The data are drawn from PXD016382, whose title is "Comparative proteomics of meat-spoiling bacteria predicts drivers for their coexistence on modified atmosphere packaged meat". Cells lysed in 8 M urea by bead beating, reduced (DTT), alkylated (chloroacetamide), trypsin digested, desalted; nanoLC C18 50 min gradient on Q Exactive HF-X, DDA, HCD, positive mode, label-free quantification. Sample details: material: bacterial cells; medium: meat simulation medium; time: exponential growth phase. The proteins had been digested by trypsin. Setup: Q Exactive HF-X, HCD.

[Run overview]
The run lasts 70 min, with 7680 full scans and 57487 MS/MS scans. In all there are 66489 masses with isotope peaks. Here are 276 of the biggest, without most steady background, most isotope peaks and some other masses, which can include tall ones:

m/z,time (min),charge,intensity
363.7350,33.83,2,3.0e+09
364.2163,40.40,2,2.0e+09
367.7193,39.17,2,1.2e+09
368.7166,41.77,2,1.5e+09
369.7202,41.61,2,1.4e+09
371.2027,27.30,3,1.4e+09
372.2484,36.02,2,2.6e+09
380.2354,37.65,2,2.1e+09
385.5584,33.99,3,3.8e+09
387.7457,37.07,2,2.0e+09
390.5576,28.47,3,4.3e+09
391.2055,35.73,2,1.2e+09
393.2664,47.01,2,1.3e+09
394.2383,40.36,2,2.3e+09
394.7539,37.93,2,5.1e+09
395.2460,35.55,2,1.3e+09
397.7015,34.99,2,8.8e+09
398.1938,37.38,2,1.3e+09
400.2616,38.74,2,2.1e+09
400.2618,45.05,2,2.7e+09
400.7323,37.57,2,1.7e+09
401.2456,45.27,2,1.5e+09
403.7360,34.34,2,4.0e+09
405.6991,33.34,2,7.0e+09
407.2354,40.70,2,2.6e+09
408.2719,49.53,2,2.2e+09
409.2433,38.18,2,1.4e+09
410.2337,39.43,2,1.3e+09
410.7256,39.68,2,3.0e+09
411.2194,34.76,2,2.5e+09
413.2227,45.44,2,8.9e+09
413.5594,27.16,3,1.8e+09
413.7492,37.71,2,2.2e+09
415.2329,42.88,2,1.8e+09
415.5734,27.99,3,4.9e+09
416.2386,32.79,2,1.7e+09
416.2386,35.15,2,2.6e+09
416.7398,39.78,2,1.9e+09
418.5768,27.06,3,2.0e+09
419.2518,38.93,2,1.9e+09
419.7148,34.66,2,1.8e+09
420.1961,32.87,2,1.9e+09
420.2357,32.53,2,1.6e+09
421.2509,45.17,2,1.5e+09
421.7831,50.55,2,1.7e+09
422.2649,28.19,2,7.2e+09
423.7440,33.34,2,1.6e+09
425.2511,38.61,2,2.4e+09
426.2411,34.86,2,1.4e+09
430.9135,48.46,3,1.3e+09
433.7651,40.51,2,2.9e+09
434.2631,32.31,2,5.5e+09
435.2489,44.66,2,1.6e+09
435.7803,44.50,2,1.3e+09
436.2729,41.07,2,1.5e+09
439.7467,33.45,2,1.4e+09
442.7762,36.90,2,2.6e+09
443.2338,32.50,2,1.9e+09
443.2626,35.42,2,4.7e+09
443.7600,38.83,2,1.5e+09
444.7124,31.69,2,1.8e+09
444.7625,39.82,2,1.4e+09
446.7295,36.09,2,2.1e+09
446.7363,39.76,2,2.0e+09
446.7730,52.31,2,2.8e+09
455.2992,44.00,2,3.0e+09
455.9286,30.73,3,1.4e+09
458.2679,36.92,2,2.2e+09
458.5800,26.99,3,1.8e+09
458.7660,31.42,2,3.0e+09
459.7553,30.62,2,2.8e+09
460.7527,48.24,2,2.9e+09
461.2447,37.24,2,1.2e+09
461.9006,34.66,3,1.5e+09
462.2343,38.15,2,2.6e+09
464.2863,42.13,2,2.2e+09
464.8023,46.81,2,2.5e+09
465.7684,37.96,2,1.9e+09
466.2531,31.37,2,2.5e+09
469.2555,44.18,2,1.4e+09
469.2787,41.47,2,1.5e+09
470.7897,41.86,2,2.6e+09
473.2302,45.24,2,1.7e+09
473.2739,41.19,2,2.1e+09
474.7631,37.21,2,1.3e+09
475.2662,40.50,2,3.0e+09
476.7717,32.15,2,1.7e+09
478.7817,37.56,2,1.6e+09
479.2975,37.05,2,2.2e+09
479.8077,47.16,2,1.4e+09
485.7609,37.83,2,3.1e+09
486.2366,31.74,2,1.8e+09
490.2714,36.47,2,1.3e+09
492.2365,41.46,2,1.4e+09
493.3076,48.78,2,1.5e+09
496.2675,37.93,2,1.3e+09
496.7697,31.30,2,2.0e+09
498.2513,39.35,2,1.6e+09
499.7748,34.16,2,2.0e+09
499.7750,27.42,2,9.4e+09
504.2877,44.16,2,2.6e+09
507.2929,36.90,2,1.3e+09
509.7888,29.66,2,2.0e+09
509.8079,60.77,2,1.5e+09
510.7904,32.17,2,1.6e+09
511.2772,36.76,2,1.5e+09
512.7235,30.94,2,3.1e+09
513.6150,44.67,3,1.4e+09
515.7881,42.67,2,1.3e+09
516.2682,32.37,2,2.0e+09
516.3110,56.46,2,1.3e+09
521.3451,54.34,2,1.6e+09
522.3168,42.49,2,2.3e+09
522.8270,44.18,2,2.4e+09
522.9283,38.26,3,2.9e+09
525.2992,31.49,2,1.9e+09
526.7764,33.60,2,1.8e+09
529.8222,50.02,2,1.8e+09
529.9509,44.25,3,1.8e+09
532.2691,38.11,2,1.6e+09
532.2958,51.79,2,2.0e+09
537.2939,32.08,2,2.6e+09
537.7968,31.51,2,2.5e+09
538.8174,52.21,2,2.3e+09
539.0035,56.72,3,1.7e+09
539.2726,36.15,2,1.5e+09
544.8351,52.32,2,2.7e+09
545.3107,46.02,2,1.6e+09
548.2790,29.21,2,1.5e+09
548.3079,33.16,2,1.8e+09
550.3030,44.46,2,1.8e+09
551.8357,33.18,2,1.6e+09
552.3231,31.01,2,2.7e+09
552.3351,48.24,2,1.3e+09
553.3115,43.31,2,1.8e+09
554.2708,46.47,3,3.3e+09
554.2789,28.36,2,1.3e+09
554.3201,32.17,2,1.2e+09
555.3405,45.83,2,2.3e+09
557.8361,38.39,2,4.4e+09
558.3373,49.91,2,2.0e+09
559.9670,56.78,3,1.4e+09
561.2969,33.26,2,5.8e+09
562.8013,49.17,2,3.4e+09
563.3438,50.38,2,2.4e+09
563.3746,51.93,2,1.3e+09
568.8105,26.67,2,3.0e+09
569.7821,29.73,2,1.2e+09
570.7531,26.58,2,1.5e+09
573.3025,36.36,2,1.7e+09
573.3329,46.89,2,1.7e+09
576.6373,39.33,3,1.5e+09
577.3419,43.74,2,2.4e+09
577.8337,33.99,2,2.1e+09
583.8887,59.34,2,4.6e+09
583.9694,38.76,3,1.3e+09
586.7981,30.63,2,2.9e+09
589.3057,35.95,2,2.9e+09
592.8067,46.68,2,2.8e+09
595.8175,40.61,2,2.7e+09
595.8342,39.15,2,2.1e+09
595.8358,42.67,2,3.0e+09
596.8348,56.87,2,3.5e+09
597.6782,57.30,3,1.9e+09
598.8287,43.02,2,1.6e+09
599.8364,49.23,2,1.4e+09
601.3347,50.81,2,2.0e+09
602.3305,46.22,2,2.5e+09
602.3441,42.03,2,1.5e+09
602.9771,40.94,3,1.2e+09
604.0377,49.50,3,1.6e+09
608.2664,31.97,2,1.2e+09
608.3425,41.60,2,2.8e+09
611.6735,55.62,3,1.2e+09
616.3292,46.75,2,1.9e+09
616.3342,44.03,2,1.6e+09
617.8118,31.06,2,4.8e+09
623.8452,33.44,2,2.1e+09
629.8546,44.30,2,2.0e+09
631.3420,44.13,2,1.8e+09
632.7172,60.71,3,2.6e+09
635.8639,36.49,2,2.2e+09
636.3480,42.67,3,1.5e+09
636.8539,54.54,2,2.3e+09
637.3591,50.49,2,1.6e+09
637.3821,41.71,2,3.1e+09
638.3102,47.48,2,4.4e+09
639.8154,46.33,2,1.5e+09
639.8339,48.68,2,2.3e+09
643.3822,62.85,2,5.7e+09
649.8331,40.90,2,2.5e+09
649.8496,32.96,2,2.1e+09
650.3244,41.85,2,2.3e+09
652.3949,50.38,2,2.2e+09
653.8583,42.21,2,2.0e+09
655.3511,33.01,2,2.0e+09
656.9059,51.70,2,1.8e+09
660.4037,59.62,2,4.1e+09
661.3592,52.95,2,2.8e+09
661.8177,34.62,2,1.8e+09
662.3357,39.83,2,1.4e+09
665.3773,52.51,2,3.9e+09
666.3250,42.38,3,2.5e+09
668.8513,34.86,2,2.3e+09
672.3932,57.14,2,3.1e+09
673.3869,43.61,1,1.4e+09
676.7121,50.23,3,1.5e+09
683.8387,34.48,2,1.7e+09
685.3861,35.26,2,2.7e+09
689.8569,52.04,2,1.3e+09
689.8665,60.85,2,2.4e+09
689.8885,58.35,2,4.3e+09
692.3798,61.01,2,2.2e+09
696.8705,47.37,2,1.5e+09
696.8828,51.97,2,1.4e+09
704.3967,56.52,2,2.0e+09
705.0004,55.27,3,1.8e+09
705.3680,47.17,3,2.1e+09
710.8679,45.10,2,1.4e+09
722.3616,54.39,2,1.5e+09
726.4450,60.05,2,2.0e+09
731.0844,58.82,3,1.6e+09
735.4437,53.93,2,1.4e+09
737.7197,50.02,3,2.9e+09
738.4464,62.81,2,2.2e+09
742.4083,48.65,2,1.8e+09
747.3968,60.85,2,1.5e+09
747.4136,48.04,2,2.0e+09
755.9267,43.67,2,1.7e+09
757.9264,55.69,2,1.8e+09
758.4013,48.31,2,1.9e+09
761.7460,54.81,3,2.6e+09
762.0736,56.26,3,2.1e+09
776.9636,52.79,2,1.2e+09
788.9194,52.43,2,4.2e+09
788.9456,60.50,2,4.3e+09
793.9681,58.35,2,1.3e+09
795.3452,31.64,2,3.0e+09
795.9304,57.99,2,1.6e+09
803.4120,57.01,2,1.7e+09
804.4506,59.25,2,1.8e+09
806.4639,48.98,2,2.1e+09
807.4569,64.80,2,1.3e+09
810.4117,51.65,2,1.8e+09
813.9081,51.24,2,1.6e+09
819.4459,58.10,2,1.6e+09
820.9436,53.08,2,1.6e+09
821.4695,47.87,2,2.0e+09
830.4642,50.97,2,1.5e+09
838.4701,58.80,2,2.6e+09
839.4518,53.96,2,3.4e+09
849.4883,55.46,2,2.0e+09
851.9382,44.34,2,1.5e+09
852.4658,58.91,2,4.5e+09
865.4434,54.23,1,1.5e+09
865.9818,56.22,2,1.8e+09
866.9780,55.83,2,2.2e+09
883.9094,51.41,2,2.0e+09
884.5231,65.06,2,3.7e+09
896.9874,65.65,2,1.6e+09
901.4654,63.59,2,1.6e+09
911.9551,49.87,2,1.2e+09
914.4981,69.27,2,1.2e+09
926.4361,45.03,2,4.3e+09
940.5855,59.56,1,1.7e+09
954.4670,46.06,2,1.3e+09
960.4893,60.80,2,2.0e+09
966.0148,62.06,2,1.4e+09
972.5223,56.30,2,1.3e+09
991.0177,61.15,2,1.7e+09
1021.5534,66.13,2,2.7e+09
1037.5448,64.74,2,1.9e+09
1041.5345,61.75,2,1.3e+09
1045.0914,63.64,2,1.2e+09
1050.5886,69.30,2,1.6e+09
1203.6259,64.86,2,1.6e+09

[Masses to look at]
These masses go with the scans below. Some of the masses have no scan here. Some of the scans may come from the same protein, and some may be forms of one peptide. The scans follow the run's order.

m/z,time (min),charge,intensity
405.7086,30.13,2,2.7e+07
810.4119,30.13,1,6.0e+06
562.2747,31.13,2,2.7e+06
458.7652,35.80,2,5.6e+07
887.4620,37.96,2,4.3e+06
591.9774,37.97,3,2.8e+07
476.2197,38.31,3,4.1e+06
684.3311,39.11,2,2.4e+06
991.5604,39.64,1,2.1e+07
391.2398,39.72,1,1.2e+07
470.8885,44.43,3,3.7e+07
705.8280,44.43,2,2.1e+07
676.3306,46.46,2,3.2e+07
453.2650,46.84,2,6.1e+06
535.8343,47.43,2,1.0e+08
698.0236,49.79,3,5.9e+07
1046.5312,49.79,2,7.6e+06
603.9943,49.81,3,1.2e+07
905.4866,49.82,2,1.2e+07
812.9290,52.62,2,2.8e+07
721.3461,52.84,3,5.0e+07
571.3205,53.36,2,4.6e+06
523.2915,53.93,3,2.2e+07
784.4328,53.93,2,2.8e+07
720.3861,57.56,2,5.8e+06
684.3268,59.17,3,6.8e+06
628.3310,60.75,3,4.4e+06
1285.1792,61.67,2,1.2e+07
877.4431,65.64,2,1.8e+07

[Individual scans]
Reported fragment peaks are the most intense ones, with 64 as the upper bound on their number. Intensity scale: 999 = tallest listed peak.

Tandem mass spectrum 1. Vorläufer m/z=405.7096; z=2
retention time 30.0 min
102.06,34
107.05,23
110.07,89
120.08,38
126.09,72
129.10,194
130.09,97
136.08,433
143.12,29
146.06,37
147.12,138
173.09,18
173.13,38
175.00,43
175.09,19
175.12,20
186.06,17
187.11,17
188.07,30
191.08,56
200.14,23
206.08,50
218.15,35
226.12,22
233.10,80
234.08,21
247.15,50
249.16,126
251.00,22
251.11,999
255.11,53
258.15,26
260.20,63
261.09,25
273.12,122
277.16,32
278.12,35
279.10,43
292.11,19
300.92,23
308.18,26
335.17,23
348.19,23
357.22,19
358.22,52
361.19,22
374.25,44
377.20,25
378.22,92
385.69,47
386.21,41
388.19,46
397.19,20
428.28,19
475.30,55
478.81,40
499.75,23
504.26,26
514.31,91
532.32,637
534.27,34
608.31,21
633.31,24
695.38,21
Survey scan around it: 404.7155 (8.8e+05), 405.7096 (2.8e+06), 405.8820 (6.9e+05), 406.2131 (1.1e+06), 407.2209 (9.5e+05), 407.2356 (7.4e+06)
Potential peptides: {"DYGTNLK": "very high"}
Source protein: Glycosyl transferase family 1 domain-containing protein (CNY62_04685, A0A1D2LXV5)
Identified fragments: 129.10 = y1-H2O | 130.09 = y1-NH3 | 136.08 = imm. Y | 147.12 = y1 | 251.11 = a2 | 255.11 = int(GTN-H2O) | 258.15 = y5-NH3++ | 260.20 = y2 | 261.09 = b2-H2O | 273.12 = int(GTN) | 279.10 = b2 | 348.19 = y6++ | 357.22 = y3-NH3 | 374.25 = y3 | 386.21 = int(GTNL) | 475.30 = y4 | 514.31 = y5-H2O | 532.32 = y5 | 695.38 = y6

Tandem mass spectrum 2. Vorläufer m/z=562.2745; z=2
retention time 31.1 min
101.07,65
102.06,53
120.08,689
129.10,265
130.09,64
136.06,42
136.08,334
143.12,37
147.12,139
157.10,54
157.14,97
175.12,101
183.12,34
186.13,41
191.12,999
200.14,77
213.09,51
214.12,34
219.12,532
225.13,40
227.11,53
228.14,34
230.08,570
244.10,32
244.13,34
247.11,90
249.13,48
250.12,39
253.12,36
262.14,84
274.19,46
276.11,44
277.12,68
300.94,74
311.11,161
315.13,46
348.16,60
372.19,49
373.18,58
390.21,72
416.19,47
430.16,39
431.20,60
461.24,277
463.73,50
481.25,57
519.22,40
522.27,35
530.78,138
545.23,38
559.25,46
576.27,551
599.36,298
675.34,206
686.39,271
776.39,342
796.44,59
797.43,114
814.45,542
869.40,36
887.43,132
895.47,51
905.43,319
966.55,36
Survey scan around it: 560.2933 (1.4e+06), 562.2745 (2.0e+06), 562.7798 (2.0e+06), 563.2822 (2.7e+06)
Potential peptides: {"AFETVN[+0.9840]AQDK": "very high"}
Source protein: Glycosyl transferase family 1 domain-containing protein (CNY62_04685, A0A1D2LXV5)
Identified fragments: 101.07 = imm. Q | 102.06 = imm. E | 120.08 = imm. F | 129.10 = y1-H2O | 130.09 = y1-NH3 | 147.12 = y1 | 191.12 = a2 | 219.12 = b2 | 244.10 = int(QD) | 244.13 = y2-H2O | 249.13 = int(FE-CO) | 262.14 = y2 | 277.12 = int(FE) | 315.13 = int(N[+0.9840]AQ) | 348.16 = b3 | 372.19 = y3-H2O | 373.18 = y3-NH3 | 390.21 = y3 | 430.16 = int(N[+0.9840]AQD) | 431.20 = b4-H2O | 461.24 = y4 | 559.25 = y5-NH3 | 576.27 = y5 | 675.34 = y6 | 776.39 = y7 | 887.43 = y8-H2O | 905.43 = y8

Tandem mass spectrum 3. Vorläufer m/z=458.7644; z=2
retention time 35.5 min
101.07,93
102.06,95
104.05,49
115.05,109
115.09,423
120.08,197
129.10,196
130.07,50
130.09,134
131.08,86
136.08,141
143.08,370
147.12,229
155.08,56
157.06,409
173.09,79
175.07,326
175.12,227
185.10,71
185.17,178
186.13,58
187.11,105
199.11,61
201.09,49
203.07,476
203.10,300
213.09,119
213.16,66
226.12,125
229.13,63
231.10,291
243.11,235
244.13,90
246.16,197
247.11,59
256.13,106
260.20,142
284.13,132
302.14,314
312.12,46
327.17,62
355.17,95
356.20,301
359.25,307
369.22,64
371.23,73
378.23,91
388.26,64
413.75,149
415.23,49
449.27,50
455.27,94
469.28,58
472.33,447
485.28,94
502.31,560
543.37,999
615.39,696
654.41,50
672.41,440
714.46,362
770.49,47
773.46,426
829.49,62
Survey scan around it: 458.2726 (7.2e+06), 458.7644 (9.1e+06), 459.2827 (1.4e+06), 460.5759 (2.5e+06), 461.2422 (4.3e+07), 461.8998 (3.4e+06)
Potential peptides: {"SDVINQIK": "very high"}
Source protein: Glycosyl transferase family 1 domain-containing protein (CNY62_04685, A0A1D2LXV5)
Identified fragments: 101.07 = imm. Q | 129.10 = y1-H2O | 130.09 = y1-NH3 | 147.12 = y1 | 175.07 = a2 | 203.07 = b2 | 260.20 = y2 | 284.13 = b3-H2O | 302.14 = b3 | 356.20 = int(INQ) | 371.23 = y3-NH3 | 388.26 = y3 | 415.23 = b4 | 455.27 = int(VINQ) | 469.28 = int(INQI) | 485.28 = y4-NH3 | 502.31 = y4 | 615.39 = y5 | 714.46 = y6 | 829.49 = y7
Probable co-eluting peptide: AATEALIAR, 2+, precursor 458.27. Ions: 143.08 = b2 | 175.12 = y1 | 244.13 = b3 | 246.16 = y2 | 359.25 = y3 | 472.33 = y4 | 543.37 = y5 | 672.41 = y6 | 773.46 = y7

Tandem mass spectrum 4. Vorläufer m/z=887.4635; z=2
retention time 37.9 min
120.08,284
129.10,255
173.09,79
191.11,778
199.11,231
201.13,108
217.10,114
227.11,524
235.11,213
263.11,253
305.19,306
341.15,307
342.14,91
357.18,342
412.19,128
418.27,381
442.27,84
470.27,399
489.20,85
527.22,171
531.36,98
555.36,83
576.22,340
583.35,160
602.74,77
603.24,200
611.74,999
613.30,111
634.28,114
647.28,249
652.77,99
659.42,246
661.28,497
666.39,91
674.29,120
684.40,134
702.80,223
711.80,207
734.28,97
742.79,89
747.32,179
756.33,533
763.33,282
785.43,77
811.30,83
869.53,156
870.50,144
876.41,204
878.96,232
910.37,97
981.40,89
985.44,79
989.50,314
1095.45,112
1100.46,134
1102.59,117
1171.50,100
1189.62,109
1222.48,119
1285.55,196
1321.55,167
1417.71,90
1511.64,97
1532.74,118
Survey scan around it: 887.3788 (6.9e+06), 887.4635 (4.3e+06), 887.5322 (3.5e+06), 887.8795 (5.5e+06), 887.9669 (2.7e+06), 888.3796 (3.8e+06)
Potential peptides: {"KIDNNSILIEC[+57.0215]NQGR": "high"}
Source protein: Glycosyl transferase family 1 domain-containing protein (CNY62_04685, A0A1D2LXV5)
Identified fragments: 634.28 = y5 | 763.33 = y6 | 785.43 = b7 | 876.41 = y7 | 878.96 = precursor-NH3++ | 989.50 = y8 | 1102.59 = y9 | 1189.62 = y10 | 1417.71 = y12 | 1532.74 = y13

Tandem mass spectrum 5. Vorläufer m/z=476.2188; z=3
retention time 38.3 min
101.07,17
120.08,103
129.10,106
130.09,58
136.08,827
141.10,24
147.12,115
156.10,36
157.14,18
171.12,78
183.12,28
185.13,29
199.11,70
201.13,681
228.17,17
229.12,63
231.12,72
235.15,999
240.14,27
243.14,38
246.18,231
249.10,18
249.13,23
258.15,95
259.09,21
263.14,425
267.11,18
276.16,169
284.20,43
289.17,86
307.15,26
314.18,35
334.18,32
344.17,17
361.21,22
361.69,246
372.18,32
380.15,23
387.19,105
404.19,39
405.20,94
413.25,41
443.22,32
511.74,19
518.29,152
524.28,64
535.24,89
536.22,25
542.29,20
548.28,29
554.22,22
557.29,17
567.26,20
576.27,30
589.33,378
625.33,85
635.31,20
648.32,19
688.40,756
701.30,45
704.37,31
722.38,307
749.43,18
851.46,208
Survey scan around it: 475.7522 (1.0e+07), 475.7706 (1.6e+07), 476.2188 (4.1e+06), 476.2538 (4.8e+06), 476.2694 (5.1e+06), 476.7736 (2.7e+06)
Potential peptides: {"EFQGNM[+15.9949]FHLC[+57.0215]K": "high"}
Source protein: Glycosyl transferase family 1 domain-containing protein (CNY62_04685, A0A1D2LXV5)
Identified fragments: 120.08 = imm. F | 130.09 = y1-NH3 | 147.12 = y1 | 249.13 = a2 | 307.15 = y2 | 344.17 = y5-NH3++ | 557.29 = y4 | 567.26 = y9-NH3++ | 704.37 = y5

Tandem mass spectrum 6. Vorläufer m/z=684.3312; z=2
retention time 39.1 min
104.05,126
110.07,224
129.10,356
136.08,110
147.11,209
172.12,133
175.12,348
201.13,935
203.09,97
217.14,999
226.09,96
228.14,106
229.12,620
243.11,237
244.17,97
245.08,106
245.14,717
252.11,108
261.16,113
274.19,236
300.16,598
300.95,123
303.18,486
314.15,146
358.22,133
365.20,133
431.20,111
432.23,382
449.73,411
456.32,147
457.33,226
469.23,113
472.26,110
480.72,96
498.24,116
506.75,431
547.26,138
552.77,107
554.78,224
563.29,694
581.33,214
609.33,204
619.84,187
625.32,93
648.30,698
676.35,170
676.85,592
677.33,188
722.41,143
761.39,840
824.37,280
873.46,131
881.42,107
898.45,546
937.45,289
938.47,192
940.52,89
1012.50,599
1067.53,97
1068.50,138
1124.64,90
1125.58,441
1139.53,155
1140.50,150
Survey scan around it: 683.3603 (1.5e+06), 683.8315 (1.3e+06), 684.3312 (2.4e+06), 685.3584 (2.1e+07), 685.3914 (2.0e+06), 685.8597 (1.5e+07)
Potential peptides: {"DIAMLM[+15.9949]NSQSNK": "very high"}
Source protein: Glycosyl transferase family 1 domain-containing protein (CNY62_04685, A0A1D2LXV5)
Identified fragments: 104.05 = imm. M | 129.10 = y1-H2O | 147.11 = y1 | 201.13 = a2 | 229.12 = b2 | 261.16 = y2 | 300.16 = b3 | 431.20 = b4 | 469.23 = y8++ | 677.33 = y6 | 824.37 = y7 | 873.46 = y8-CH4SO | 937.45 = y8 | 1068.50 = y9 | 1139.53 = y10

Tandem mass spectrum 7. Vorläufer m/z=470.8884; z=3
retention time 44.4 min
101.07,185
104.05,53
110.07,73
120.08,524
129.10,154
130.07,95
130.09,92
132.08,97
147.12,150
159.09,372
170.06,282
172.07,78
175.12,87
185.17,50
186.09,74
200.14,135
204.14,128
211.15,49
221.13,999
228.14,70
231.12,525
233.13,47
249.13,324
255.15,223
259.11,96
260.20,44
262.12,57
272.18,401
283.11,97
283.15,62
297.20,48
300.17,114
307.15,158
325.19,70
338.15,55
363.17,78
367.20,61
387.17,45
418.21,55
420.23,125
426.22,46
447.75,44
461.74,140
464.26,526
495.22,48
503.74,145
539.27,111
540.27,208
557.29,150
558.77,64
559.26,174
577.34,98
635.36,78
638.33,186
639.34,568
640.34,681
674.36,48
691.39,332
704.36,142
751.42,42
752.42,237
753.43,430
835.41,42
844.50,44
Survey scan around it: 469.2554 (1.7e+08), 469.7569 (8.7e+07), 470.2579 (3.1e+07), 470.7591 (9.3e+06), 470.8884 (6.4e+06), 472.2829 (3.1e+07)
Relative to scan 5, this peptide measures about 15.99 Da lighter. The peaks in common include that scan's y1, y2, y4 and y5.
Potential peptides: {"EFQGNMFHLC[+57.0215]K": "very high"}
Source protein: Glycosyl transferase family 1 domain-containing protein (CNY62_04685, A0A1D2LXV5)
Identified fragments: 101.07 = imm. Q | 104.05 = imm. M | 110.07 = imm. H | 120.08 = imm. F | 129.10 = y1-H2O | 130.09 = y1-NH3 | 147.12 = y1 | 249.13 = a2 | 259.11 = b2-H2O | 307.15 = y2 | 387.17 = b3-H2O | 418.21 = y6++ | 420.23 = y3 | 495.22 = y8-NH3++ | 503.74 = y8++ | 540.27 = y4-NH3 | 557.29 = y4 | 559.26 = y9-NH3++ | 704.36 = y5 | 835.41 = y6

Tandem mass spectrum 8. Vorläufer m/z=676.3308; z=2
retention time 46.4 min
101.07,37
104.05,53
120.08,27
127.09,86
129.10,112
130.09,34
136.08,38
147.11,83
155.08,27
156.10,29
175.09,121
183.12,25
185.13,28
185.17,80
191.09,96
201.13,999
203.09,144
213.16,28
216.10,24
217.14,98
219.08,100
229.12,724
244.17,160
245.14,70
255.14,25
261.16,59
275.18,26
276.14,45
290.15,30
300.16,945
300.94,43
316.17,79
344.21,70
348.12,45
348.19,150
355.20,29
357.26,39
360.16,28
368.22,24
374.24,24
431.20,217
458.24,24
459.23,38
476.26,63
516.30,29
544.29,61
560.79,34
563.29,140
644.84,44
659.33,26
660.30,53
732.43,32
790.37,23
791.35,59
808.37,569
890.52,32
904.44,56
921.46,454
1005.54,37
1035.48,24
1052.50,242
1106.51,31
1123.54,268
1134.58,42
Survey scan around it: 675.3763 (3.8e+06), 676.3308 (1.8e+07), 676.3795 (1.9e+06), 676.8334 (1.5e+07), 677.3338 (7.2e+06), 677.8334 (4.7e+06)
Against scan 6, the neutral mass is about 16.00 Da lighter. Recurring here: scan 6's b2, b3, b4, y1 and y2. Shifted by that mass: scan 6's y7 to 808.37, y8 to 921.46, y9 to 1052.50, y10 to 1123.54.
Potential peptides: {"DIAMLMNSQSNK": "very high"}
Source protein: Glycosyl transferase family 1 domain-containing protein (CNY62_04685, A0A1D2LXV5)
Identified fragments: 101.07 = imm. Q | 104.05 = imm. M | 129.10 = y1-H2O | 130.09 = y1-NH3 | 147.11 = y1 | 175.09 = int(AM-CO) | 185.13 = int(IA) | 201.13 = a2 | 203.09 = int(AM) | 216.10 = int(SQ) | 217.14 = int(ML-CO) | 229.12 = b2 | 245.14 = int(ML) | 261.16 = y2 | 300.16 = b3 | 316.17 = int(IAM) | 348.19 = y3 | 431.20 = b4 | 458.24 = y4-H2O | 459.23 = y4-NH3 | 476.26 = y4 | 544.29 = b5 | 563.29 = y5 | 660.30 = y6-NH3 | 790.37 = y7-H2O | 791.35 = y7-NH3 | 808.37 = y7 | 904.44 = y8-NH3 | 921.46 = y8 | 1035.48 = y9-NH3 | 1052.50 = y9 | 1106.51 = y10-NH3 | 1123.54 = y10

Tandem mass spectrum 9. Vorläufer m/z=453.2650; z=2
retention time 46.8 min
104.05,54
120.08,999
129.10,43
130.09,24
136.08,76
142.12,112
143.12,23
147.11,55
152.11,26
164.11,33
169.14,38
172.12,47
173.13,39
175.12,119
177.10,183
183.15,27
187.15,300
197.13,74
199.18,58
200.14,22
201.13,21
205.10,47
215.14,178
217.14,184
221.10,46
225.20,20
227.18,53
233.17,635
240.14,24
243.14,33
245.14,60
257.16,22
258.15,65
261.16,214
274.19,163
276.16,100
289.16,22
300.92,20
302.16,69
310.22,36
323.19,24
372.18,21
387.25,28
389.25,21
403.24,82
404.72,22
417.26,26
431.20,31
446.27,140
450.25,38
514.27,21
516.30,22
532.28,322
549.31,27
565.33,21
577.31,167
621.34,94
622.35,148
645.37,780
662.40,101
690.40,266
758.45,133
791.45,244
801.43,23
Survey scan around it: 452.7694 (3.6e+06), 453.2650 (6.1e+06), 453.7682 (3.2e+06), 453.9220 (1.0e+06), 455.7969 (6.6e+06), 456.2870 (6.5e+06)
Potential peptides: {"FLIEEVR": "moderate"}
Source protein: Glycosyl transferase family 1 domain-containing protein (CNY62_04685, A0A1D2LXV5), if the peptide is right
Identified fragments: 120.08 = imm. F | 175.12 = y1 | 199.18 = int(LI-CO) | 215.14 = int(IE-CO) | 227.18 = int(LI) | 233.17 = a2 | 243.14 = int(IE) | 257.16 = y2-NH3 | 261.16 = b2 | 274.19 = y2 | 323.19 = y5++ | 372.18 = int(IEE) | 514.27 = y4-H2O | 532.28 = y4 | 645.37 = y5 | 758.45 = y6

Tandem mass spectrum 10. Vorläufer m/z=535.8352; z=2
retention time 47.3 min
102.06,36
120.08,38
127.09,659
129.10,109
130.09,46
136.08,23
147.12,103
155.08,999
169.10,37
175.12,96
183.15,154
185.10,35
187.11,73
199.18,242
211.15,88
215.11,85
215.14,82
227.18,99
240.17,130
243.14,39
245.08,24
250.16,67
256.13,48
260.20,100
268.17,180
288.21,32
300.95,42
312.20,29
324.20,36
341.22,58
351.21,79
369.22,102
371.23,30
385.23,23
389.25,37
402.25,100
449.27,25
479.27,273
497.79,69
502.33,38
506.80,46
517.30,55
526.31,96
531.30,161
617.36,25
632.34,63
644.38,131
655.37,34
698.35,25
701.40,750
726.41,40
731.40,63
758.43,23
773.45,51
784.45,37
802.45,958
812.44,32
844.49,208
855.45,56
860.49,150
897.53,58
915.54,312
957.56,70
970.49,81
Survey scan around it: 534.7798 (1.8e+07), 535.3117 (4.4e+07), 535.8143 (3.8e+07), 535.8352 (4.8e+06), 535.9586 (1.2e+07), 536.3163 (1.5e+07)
Potential peptides: {"IILVNEELK": "high"}
Source protein: Glycosyl transferase family 1 domain-containing protein (CNY62_04685, A0A1D2LXV5)
Identified fragments: 102.06 = imm. E | 129.10 = y1-H2O | 130.09 = y1-NH3 | 147.12 = y1 | 199.18 = a2 | 227.18 = b2 | 260.20 = y2 | 371.23 = y3-H2O | 389.25 = y3 | 632.34 = y5 | 731.40 = y6 | 844.49 = y7
Probable co-eluting peptide: GPLTGLENIR, 2+, precursor 535.31. Ions: 155.08 = b2 | 175.12 = y1 | 268.17 = b3 | 288.21 = y2 | 369.22 = b4 | 402.25 = y3 | 531.30 = y4 | 644.38 = y5 | 701.40 = y6 | 802.45 = y7 | 915.54 = y8

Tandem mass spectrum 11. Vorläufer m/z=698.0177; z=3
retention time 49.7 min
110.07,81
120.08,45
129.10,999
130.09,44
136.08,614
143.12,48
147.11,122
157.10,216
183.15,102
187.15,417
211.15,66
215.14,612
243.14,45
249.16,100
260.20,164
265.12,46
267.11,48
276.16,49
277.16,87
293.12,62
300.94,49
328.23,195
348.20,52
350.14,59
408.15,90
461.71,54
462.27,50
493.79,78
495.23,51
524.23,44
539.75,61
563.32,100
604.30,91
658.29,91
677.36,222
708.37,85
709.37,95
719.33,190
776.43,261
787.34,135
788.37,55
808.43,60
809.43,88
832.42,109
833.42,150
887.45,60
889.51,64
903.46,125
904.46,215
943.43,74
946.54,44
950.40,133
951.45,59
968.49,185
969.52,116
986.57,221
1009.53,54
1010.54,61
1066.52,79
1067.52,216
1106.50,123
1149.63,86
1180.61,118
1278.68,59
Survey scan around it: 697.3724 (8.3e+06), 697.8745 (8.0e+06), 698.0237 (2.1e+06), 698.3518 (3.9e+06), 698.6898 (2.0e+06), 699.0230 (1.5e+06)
Potential peptides: {"GVYEDIHEYPIVNTSDLK": "high"}
Source protein: Glycosyl transferase family 1 domain-containing protein (CNY62_04685, A0A1D2LXV5)
Identified fragments: 110.07 = imm. H | 129.10 = a2 | 130.09 = y1-NH3 | 136.08 = imm. Y | 147.11 = y1 | 157.10 = b2 | 183.15 = int(PI-CO) | 211.15 = int(PI) | 260.20 = y2 | 265.12 = int(YE-CO) | 267.11 = int(HE) | 293.12 = int(YE) | 408.15 = int(YED) | 462.27 = y4 | 493.79 = y9++ | 495.23 = int(EDIH) | 563.32 = y5 | 677.36 = y6 | 708.37 = y12++ | 776.43 = y7 | 889.51 = y8 | 943.43 = b8 | 968.49 = y16++ | 986.57 = y9 | 1106.50 = b9 | 1149.63 = y10 | 1278.68 = y11

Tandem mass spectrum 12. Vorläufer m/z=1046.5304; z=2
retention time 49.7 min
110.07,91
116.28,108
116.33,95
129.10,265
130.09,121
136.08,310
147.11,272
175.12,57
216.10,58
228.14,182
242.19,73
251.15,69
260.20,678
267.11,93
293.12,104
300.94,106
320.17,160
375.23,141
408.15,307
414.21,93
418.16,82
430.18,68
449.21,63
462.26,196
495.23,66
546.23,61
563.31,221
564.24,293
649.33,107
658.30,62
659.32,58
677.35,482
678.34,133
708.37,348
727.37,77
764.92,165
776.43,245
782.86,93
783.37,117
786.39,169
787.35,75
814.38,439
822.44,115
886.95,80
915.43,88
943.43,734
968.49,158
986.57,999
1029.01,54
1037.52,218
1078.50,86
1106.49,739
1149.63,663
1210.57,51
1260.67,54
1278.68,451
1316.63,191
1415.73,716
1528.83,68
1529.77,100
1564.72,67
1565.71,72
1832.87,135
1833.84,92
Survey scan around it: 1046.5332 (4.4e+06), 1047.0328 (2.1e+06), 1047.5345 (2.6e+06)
The same neutral mass as scan 11, at another charge and at about the same time. The peaks in common include scan 11's y5, y6, y7, y9, y10, y11, y12++ and y16++.
Potential peptides: {"GVYEDIHEYPIVNTSDLK": "very high"}
Source protein: Glycosyl transferase family 1 domain-containing protein (CNY62_04685, A0A1D2LXV5)
Identified fragments: 110.07 = imm. H | 129.10 = a2 | 130.09 = y1-NH3 | 136.08 = imm. Y | 147.11 = y1 | 216.10 = int(NT) | 242.19 = y2-H2O | 251.15 = int(IH) | 260.20 = y2 | 267.11 = int(HE) | 293.12 = int(YE) | 320.17 = b3 | 375.23 = y3 | 408.15 = int(YED) | 418.16 = int(NTSD) | 430.18 = int(HEY) | 449.21 = b4 | 462.26 = y4 | 495.23 = int(EDIH) | 546.23 = b5-H2O | 563.31 = y5 | 564.24 = b5 | 677.35 = y6 | 708.37 = y12++ | 764.92 = y13++ | 776.43 = y7 | 786.39 = a7 | 814.38 = b7 | 822.44 = y14++ | 886.95 = y15++ | 915.43 = a8 | 943.43 = b8 | 968.49 = y16++ | 986.57 = y9 | 1037.52 = precursor-H2O++ | 1078.50 = a9 | 1106.49 = b9 | 1149.63 = y10 | 1260.67 = y11-H2O | 1278.68 = y11 | 1316.63 = b11 | 1415.73 = y12 | 1528.83 = y13 | 1832.87 = b16

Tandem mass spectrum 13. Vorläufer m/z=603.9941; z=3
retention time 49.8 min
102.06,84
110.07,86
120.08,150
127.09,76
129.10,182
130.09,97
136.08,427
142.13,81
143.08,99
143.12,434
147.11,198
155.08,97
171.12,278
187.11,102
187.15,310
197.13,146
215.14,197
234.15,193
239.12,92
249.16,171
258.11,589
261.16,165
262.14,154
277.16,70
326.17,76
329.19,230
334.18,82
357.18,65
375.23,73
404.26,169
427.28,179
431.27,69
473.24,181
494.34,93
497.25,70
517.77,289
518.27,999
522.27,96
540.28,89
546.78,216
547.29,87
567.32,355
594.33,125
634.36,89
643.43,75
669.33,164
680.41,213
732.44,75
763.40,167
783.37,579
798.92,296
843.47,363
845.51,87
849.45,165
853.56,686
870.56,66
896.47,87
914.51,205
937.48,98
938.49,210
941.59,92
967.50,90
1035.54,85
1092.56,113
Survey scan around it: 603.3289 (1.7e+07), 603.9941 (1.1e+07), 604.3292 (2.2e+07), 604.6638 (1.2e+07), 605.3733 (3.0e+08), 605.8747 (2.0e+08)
Potential peptides: {"HTISTENLAYIYGISK": "very high"}
Source protein: Glycosyl transferase family 1 domain-containing protein (CNY62_04685, A0A1D2LXV5)
Identified fragments: 102.06 = imm. E | 110.07 = imm. H | 129.10 = y1-H2O | 130.09 = y1-NH3 | 136.08 = imm. Y | 147.11 = y1 | 234.15 = y2 | 239.12 = b2 | 334.18 = int(IYG) | 357.18 = int(ENL) | 404.26 = y4 | 497.25 = int(YIYG) | 522.27 = b5-H2O | 540.28 = b5 | 567.32 = y5 | 669.33 = b6 | 680.41 = y6 | 783.37 = b7 | 843.47 = y7 | 896.47 = b8 | 914.51 = y8 | 967.50 = b9

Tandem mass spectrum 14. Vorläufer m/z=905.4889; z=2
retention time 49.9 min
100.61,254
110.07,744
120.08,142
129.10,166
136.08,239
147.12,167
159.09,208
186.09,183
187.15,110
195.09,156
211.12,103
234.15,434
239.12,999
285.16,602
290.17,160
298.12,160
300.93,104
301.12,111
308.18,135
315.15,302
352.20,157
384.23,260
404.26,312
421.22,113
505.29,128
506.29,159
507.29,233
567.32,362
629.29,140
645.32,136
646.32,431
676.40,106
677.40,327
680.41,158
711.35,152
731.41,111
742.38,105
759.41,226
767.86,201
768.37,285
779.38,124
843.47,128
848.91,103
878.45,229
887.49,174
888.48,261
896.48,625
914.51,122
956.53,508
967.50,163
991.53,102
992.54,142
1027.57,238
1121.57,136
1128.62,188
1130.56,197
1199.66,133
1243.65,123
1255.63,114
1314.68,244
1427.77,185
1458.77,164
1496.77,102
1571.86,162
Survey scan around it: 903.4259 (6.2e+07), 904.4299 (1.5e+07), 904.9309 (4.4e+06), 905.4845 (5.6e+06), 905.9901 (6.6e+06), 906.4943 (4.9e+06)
Same neutral mass as scan 13, in a different charge state and at about the same time. Recurring here: that scan's b9, y1, y2, y4, y5, y6, y7 and y8.
Potential peptides: {"HTISTENLAYIYGISK": "very high"}
Source protein: Glycosyl transferase family 1 domain-containing protein (CNY62_04685, A0A1D2LXV5)
Identified fragments: 110.07 = imm. H | 129.10 = y1-H2O | 136.08 = imm. Y | 147.12 = y1 | 211.12 = a2 | 234.15 = y2 | 239.12 = b2 | 352.20 = b3 | 404.26 = y4 | 421.22 = b4-H2O | 505.29 = y9-H2O++ | 567.32 = y5 | 680.41 = y6 | 843.47 = y7 | 878.45 = b8-H2O | 896.48 = precursor-H2O++ | 914.51 = y8 | 967.50 = b9 | 1130.56 = b10 | 1243.65 = b11 | 1458.77 = y13 | 1571.86 = y14
Probable co-eluting peptide: NAVVIDATAPNEQSLLR, 2+, precursor 906.00. Ions: 186.09 = b2 | 285.16 = b3 | 384.23 = b4 | 956.53 = y8 | 1027.57 = y9 | 1128.62 = y10 | 1199.66 = y11 | 1314.68 = y12 | 1427.77 = y13

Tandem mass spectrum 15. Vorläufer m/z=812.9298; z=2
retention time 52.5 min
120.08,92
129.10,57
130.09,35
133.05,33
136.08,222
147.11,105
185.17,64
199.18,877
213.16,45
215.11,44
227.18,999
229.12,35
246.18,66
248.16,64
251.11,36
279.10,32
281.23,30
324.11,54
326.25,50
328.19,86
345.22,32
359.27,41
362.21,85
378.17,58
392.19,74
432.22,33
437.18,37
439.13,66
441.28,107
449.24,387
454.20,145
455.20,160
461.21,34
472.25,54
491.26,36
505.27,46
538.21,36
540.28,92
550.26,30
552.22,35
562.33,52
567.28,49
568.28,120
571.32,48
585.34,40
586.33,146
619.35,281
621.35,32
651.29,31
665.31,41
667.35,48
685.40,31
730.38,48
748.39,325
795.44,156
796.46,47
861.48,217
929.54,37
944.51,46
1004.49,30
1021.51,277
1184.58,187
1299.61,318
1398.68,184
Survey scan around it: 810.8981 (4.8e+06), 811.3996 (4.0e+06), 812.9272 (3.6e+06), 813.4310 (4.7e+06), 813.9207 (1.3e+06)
Potential peptides: {"LLVDYC[+57.0215]IEGISNTK": "very high"}
Source protein: Glycosyl transferase family 1 domain-containing protein (CNY62_04685, A0A1D2LXV5)
Identified fragments: 129.10 = y1-H2O | 130.09 = y1-NH3 | 133.05 = imm. C(cam) | 136.08 = imm. Y | 147.11 = y1 | 185.17 = int(LV-CO) | 199.18 = a2 | 213.16 = int(LV) | 215.11 = int(VD) | 227.18 = b2 | 248.16 = y2 | 251.11 = int(DY-CO) | 279.10 = int(DY) | 324.11 = int(YC[+57.0215]) | 326.25 = b3 | 328.19 = int(LVD) | 362.21 = y3 | 378.17 = int(VDY) | 432.22 = y4-NH3 | 439.13 = int(DYC[+57.0215]) | 441.28 = b4 | 449.24 = y4 | 491.26 = int(LVDY) | 538.21 = int(VDYC[+57.0215]) | 552.22 = int(DYC[+57.0215]I) | 562.33 = y5 | 586.33 = b5-H2O | 619.35 = y6 | 730.38 = y7-H2O | 748.39 = y7 | 861.48 = y8 | 1004.49 = y9-NH3 | 1021.51 = y9 | 1184.58 = y10 | 1299.61 = y11 | 1398.68 = y12

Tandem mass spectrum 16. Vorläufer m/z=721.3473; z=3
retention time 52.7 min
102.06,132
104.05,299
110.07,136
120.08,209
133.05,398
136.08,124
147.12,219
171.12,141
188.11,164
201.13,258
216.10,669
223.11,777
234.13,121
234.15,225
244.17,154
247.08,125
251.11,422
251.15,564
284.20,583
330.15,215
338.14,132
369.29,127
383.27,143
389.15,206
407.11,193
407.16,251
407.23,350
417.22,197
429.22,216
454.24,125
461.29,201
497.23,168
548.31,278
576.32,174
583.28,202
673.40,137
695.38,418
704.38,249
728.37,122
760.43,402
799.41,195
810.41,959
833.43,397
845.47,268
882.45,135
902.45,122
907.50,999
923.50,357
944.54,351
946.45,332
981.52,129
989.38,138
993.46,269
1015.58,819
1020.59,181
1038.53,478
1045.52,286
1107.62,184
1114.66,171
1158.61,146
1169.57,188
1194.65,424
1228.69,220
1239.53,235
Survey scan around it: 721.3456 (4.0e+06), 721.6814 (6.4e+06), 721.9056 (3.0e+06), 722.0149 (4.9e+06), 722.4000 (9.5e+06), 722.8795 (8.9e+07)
Potential peptides: {"LHPLDQEC[+57.0215]MDIDFSNLSK": "very high"}
Source protein: Glycosyl transferase family 1 domain-containing protein (CNY62_04685, A0A1D2LXV5)
Identified fragments: 102.06 = imm. E | 104.05 = imm. M | 110.07 = imm. H | 120.08 = imm. F | 133.05 = imm. C(cam) | 147.12 = y1 | 234.15 = y2 | 251.15 = b2 | 407.11 = int(C[+57.0215]MD) | 417.22 = b7++ | 454.24 = int(PLDQ) | 497.23 = b8++ | 548.31 = y5 | 576.32 = b5 | 583.28 = int(PLDQE) | 695.38 = y6 | 704.38 = b6 | 810.41 = y7 | 833.43 = b7 | 923.50 = y8 | 993.46 = b8 | 1038.53 = y9 | 1169.57 = y10 | 1239.53 = b10
Probable co-eluting peptide: IGLLVM[+15.9949]AYGTPYK, 2+, precursor 721.40. Ions: 171.12 = b2 | 284.20 = b3 | 407.23 = y3 | 728.37 = y6 | 799.41 = y7 | 946.45 = y8 | 1045.52 = y9 | 1158.61 = y10

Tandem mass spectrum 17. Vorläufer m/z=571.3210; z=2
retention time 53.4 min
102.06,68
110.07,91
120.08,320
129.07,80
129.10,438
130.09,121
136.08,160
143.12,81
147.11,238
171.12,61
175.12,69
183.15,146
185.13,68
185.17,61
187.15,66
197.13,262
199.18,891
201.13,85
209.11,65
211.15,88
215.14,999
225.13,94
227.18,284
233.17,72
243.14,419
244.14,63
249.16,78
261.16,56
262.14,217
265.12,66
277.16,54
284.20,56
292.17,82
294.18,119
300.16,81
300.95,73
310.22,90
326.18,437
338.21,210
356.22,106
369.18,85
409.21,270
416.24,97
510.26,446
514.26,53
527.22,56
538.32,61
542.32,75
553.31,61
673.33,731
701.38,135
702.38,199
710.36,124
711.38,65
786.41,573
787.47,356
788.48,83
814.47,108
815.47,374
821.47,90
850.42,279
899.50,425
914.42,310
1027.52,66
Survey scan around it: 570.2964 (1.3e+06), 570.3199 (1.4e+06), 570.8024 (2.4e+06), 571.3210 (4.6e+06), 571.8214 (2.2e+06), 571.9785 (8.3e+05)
Potential peptides: {"EIILYTFDK": "very high"}
Source protein: Glycosyl transferase family 1 domain-containing protein (CNY62_04685, A0A1D2LXV5)
Identified fragments: 102.06 = a1 | 120.08 = imm. F | 129.10 = y1-H2O | 130.09 = y1-NH3 | 136.08 = imm. Y | 147.11 = y1 | 199.18 = int(II-CO) | 215.14 = a2 | 225.13 = b2-H2O | 227.18 = int(II) | 243.14 = b2 | 249.16 = int(LY-CO) | 262.14 = y2 | 265.12 = int(YT) | 277.16 = int(LY) | 338.21 = b3-H2O | 356.22 = b3 | 409.21 = y3 | 510.26 = y4 | 527.22 = int(YTFD) | 673.33 = y5 | 786.41 = y6 | 899.50 = y7

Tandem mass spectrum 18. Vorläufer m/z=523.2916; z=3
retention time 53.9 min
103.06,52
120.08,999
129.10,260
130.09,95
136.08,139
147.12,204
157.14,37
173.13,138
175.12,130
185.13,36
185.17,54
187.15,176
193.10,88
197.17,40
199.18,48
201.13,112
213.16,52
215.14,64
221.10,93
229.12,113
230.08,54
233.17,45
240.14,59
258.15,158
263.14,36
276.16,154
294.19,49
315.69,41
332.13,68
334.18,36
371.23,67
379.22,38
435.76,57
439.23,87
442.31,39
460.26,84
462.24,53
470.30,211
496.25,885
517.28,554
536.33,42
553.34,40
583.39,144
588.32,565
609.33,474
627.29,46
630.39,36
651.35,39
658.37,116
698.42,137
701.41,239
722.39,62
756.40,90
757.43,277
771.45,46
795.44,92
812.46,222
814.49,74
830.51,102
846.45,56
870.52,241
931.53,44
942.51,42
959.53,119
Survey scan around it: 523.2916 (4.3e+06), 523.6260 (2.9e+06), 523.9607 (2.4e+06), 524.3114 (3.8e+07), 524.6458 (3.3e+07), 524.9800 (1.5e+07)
Potential peptides: {"KIEVLDNFLGYEK": "very high"}
Source protein: Glycosyl transferase family 1 domain-containing protein (CNY62_04685, A0A1D2LXV5)
Identified fragments: 120.08 = imm. F | 129.10 = y1-H2O | 130.09 = y1-NH3 | 136.08 = imm. Y | 147.12 = y1 | 185.17 = int(VL-CO) | 193.10 = int(GY-CO) | 201.13 = int(EV-CO) | 213.16 = int(VL) | 221.10 = int(GY) | 229.12 = int(EV) | 230.08 = int(DN) | 258.15 = y2-H2O | 276.16 = y2 | 334.18 = int(LGY) | 371.23 = b3 | 439.23 = y3 | 442.31 = a4 | 470.30 = b4 | 496.25 = y4 | 583.39 = b5 | 609.33 = y5 | 698.42 = b6 | 756.40 = y6 | 795.44 = b7-NH3 | 812.46 = b7 | 942.51 = b8-NH3 | 959.53 = b8

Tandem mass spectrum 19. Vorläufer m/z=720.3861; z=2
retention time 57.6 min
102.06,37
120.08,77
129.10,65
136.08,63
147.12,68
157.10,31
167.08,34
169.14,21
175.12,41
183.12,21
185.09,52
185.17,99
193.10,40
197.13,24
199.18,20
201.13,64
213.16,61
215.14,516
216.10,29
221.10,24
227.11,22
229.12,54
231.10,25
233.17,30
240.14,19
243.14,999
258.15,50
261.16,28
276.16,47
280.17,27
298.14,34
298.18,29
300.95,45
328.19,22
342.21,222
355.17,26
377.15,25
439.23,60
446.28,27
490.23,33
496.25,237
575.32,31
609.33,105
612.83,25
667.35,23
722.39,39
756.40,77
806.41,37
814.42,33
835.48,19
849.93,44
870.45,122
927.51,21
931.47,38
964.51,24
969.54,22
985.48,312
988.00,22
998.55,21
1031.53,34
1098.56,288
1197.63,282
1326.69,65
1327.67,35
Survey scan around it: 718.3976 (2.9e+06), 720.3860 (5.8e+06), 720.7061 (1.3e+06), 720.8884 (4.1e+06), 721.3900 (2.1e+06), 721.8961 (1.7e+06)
Relative to scan 18, the neutral mass is about 128.10 Da lighter. Shared peaks include scan 18's y1, y2, y3, y4, y5 and y6. Shifted by that mass: that scan's b3 to 243.14 (b2 here), b4 to 342.21 (b3 here).
Potential peptides: {"IEVLDNFLGYEK": "very high"}
Source protein: Glycosyl transferase family 1 domain-containing protein (CNY62_04685, A0A1D2LXV5)
Identified fragments: 102.06 = imm. E | 120.08 = imm. F | 129.10 = y1-H2O | 136.08 = imm. Y | 147.12 = y1 | 185.17 = int(VL-CO) | 193.10 = int(GY-CO) | 201.13 = int(EV-CO) | 213.16 = int(VL) | 215.14 = a2 | 221.10 = int(GY) | 229.12 = int(EV) | 233.17 = int(FL-CO) | 243.14 = b2 | 258.15 = y2-H2O | 261.16 = int(FL) | 276.16 = y2 | 328.19 = int(VLD) | 342.21 = b3 | 377.15 = int(DNF) | 439.23 = y3 | 490.23 = int(LDNF) | 496.25 = y4 | 609.33 = y5 | 756.40 = y6 | 870.45 = y7 | 985.48 = y8 | 1098.56 = y9 | 1197.63 = y10 | 1326.69 = y11

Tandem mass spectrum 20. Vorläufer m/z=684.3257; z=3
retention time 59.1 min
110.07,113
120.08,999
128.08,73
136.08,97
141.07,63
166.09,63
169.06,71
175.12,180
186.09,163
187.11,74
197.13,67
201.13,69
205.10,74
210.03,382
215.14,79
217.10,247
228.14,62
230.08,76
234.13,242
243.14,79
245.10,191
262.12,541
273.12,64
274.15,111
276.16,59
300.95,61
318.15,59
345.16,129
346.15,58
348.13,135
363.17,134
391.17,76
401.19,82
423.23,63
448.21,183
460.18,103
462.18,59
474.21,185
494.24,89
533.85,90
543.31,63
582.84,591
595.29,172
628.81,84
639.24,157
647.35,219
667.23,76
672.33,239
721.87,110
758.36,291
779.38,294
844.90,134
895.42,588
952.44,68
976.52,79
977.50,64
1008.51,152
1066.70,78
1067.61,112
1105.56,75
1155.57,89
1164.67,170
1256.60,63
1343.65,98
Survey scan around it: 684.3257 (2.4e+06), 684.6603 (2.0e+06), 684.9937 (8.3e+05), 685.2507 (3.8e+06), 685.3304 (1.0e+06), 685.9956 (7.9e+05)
Potential peptides: {"FNTMDVSTFIHYTGFDR": "very high"}
Source protein: Glycosyl transferase family 1 domain-containing protein (CNY62_04685, A0A1D2LXV5)
Identified fragments: 110.07 = imm. H | 120.08 = imm. F | 136.08 = imm. Y | 175.12 = y1 | 187.11 = int(VS) | 234.13 = a2 | 245.10 = b2-NH3 | 262.12 = b2 | 273.12 = y2-NH3 | 345.16 = b3-H2O | 346.15 = b3-NH3 | 348.13 = int(TMD) | 363.17 = b3 | 448.21 = y7++ | 494.24 = y4 | 595.29 = y5 | 628.81 = y10++ | 672.33 = y11++ | 721.87 = y12++ | 758.36 = y6 | 779.38 = y13++ | 844.90 = y14++ | 895.42 = y7 | 952.44 = y16++ | 1008.51 = y8 | 1155.57 = y9 | 1343.65 = y11

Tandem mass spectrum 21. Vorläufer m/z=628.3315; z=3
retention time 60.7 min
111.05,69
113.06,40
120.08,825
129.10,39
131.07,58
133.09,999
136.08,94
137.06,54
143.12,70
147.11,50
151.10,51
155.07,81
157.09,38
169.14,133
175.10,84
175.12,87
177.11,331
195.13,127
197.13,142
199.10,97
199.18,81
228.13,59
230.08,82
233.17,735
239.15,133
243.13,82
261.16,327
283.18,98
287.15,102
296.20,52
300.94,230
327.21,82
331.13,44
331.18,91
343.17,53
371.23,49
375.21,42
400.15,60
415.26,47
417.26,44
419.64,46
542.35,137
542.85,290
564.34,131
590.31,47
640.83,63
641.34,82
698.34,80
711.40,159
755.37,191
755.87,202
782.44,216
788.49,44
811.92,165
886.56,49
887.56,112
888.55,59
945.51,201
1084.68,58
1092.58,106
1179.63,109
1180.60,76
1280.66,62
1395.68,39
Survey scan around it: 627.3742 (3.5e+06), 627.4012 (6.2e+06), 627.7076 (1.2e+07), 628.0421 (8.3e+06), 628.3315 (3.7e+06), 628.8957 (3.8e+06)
Potential peptides: {"FLINDTSFYAFFNKR": "very high"}
Source protein: Glycosyl transferase family 1 domain-containing protein (CNY62_04685, A0A1D2LXV5)
Identified fragments: 120.08 = imm. F | 136.08 = imm. Y | 175.12 = y1 | 230.08 = int(ND) | 233.17 = a2 | 261.16 = b2 | 331.13 = int(NDT) | 343.17 = int(IND) | 417.26 = y3 | 564.34 = y4 | 590.31 = y9++ | 640.83 = y10++ | 641.34 = y10++ iso1 | 698.34 = y11++ | 711.40 = y5 | 755.37 = y12++ | 755.87 = y12++ iso1 | 782.44 = y6 | 811.92 = y13++ | 945.51 = y7 | 1092.58 = y8 | 1280.66 = y10 | 1395.68 = y11

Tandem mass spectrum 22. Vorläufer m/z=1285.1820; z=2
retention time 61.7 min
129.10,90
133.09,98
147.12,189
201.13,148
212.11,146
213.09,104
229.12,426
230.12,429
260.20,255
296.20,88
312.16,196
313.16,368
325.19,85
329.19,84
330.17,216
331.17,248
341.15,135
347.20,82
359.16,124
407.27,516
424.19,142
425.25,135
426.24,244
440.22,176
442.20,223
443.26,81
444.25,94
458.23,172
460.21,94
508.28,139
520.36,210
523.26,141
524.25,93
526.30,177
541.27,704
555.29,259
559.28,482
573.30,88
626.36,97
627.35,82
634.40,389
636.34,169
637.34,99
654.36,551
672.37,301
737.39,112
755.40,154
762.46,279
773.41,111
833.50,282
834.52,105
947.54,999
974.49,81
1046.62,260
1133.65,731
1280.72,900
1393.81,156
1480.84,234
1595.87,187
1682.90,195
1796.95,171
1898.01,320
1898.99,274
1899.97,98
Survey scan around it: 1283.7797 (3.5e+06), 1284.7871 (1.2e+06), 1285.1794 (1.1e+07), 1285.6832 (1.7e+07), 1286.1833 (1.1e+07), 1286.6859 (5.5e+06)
Potential peptides: {"VETQTITNSDSIFSVNAQNLFLK": "very high"}
Source protein: Glycosyl transferase family 1 domain-containing protein (CNY62_04685, A0A1D2LXV5)
Identified fragments: 129.10 = y1-H2O | 147.12 = y1 | 201.13 = a2 | 212.11 = int(TQ-H2O) | 229.12 = b2 | 230.12 = int(TQ) | 260.20 = y2 | 312.16 = b3-H2O | 313.16 = int(TQT-H2O) | 329.19 = int(ITN) | 330.17 = b3 | 331.17 = int(TQT) | 341.15 = int(ETQ-H2O) | 359.16 = int(ETQ) | 407.27 = y3 | 440.22 = b4-H2O | 444.25 = int(TQTI) | 458.23 = b4 | 460.21 = int(ETQT) | 520.36 = y4 | 541.27 = b5-H2O | 559.28 = b5 | 634.40 = y5 | 654.36 = b6-H2O | 672.37 = b6 | 755.40 = b7-H2O | 762.46 = y6 | 773.41 = b7 | 833.50 = y7 | 947.54 = y8 | 974.49 = b9 | 1046.62 = y9 | 1133.65 = y10 | 1280.72 = y11 | 1393.81 = y12 | 1480.84 = y13 | 1595.87 = y14 | 1682.90 = y15 | 1796.95 = y16 | 1898.01 = y17

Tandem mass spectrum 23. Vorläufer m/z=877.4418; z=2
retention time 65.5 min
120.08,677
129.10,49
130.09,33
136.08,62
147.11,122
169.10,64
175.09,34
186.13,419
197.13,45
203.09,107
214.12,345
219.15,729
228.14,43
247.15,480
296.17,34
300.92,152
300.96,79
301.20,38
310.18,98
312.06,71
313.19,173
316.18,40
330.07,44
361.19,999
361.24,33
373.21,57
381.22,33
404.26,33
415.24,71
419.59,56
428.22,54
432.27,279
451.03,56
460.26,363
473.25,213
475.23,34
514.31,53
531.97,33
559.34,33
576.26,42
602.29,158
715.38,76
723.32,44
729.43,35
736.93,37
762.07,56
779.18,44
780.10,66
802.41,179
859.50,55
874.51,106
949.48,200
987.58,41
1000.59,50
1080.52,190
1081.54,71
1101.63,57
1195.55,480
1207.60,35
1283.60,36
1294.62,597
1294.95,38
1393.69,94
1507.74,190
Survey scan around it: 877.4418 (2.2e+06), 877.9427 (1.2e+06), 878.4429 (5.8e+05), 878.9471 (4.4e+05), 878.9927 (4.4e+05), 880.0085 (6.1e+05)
Potential peptides: {"FVNVVDMFSLEYYK": "very high"}
Source protein: Glycosyl transferase family 1 domain-containing protein (CNY62_04685, A0A1D2LXV5)
Identified fragments: 120.08 = imm. F | 129.10 = y1-H2O | 130.09 = y1-NH3 | 136.08 = imm. Y | 147.11 = y1 | 186.13 = int(VN-CO) | 214.12 = int(VN) | 219.15 = a2 | 247.15 = b2 | 310.18 = y2 | 313.19 = int(VNV) | 361.19 = b3 | 428.22 = int(NVVD) | 432.27 = a4 | 460.26 = b4 | 473.25 = y3 | 602.29 = y4 | 715.38 = y5 | 802.41 = y6 | 949.48 = y7 | 1080.52 = y8 | 1195.55 = y9 | 1294.62 = y10 | 1393.69 = y11 | 1507.74 = y12

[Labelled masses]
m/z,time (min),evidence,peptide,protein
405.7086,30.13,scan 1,DYGTNLK,Glycosyl transferase family 1 domain-containing protein (A0A1D2LXV5)
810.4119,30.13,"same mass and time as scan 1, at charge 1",DYGTNLK,Glycosyl transferase family 1 domain-containing protein (A0A1D2LXV5)
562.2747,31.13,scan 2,AFETVN[+0.9840]AQDK,Glycosyl transferase family 1 domain-containing protein (A0A1D2LXV5)
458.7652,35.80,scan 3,SDVINQIK,Glycosyl transferase family 1 domain-containing protein (A0A1D2LXV5)
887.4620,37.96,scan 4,KIDNNSILIEC[+57.0215]NQGR,Glycosyl transferase family 1 domain-containing protein (A0A1D2LXV5)
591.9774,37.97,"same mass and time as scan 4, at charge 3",KIDNNSILIEC[+57.0215]NQGR,Glycosyl transferase family 1 domain-containing protein (A0A1D2LXV5)
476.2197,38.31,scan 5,EFQGNM[+15.9949]FHLC[+57.0215]K,Glycosyl transferase family 1 domain-containing protein (A0A1D2LXV5)
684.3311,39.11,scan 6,DIAMLM[+15.9949]NSQSNK,Glycosyl transferase family 1 domain-containing protein (A0A1D2LXV5)
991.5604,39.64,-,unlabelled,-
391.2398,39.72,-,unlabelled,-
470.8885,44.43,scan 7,EFQGNMFHLC[+57.0215]K,Glycosyl transferase family 1 domain-containing protein (A0A1D2LXV5)
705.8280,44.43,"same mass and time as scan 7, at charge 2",EFQGNMFHLC[+57.0215]K,Glycosyl transferase family 1 domain-containing protein (A0A1D2LXV5)
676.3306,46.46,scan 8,DIAMLMNSQSNK,Glycosyl transferase family 1 domain-containing protein (A0A1D2LXV5)
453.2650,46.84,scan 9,FLIEEVR (uncertain),"Glycosyl transferase family 1 domain-containing protein (A0A1D2LXV5), if the peptide is right"
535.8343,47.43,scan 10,IILVNEELK,Glycosyl transferase family 1 domain-containing protein (A0A1D2LXV5)
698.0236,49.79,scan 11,GVYEDIHEYPIVNTSDLK,Glycosyl transferase family 1 domain-containing protein (A0A1D2LXV5)
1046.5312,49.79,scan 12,GVYEDIHEYPIVNTSDLK,Glycosyl transferase family 1 domain-containing protein (A0A1D2LXV5)
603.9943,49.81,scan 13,HTISTENLAYIYGISK,Glycosyl transferase family 1 domain-containing protein (A0A1D2LXV5)
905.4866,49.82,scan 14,HTISTENLAYIYGISK,Glycosyl transferase family 1 domain-containing protein (A0A1D2LXV5)
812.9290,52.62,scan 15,LLVDYC[+57.0215]IEGISNTK,Glycosyl transferase family 1 domain-containing protein (A0A1D2LXV5)
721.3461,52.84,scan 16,LHPLDQEC[+57.0215]MDIDFSNLSK,Glycosyl transferase family 1 domain-containing protein (A0A1D2LXV5)
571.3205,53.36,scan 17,EIILYTFDK,Glycosyl transferase family 1 domain-containing protein (A0A1D2LXV5)
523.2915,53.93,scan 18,KIEVLDNFLGYEK,Glycosyl transferase family 1 domain-containing protein (A0A1D2LXV5)
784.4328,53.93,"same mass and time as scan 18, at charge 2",KIEVLDNFLGYEK,Glycosyl transferase family 1 domain-containing protein (A0A1D2LXV5)
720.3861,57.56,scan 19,IEVLDNFLGYEK,Glycosyl transferase family 1 domain-containing protein (A0A1D2LXV5)
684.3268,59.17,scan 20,FNTMDVSTFIHYTGFDR,Glycosyl transferase family 1 domain-containing protein (A0A1D2LXV5)
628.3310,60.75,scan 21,FLINDTSFYAFFNKR,Glycosyl transferase family 1 domain-containing protein (A0A1D2LXV5)
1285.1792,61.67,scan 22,VETQTITNSDSIFSVNAQNLFLK,Glycosyl transferase family 1 domain-containing protein (A0A1D2LXV5)
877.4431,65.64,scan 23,FVNVVDMFSLEYYK,Glycosyl transferase family 1 domain-containing protein (A0A1D2LXV5)

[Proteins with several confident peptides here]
- Scans 1, 2, 3, 4, 5, 6, 7, 8, 10, 11, 12, 13, 14, 15, 16, 17, 18, 19, 20, 21, 22 and 23: 18 peptides of Glycosyl transferase family 1 domain-containing protein (CNY62_04685, A0A1D2LXV5). These scans cover residues 28-53, 88-101, 108-122, 172-185, 226-232, 255-272, 308-316, 324-341, 506-534, 570-578, 590-602, 632-654, 693-708, 741-750 and 765-772 of its 891 residues. Scan 9 may belong here too.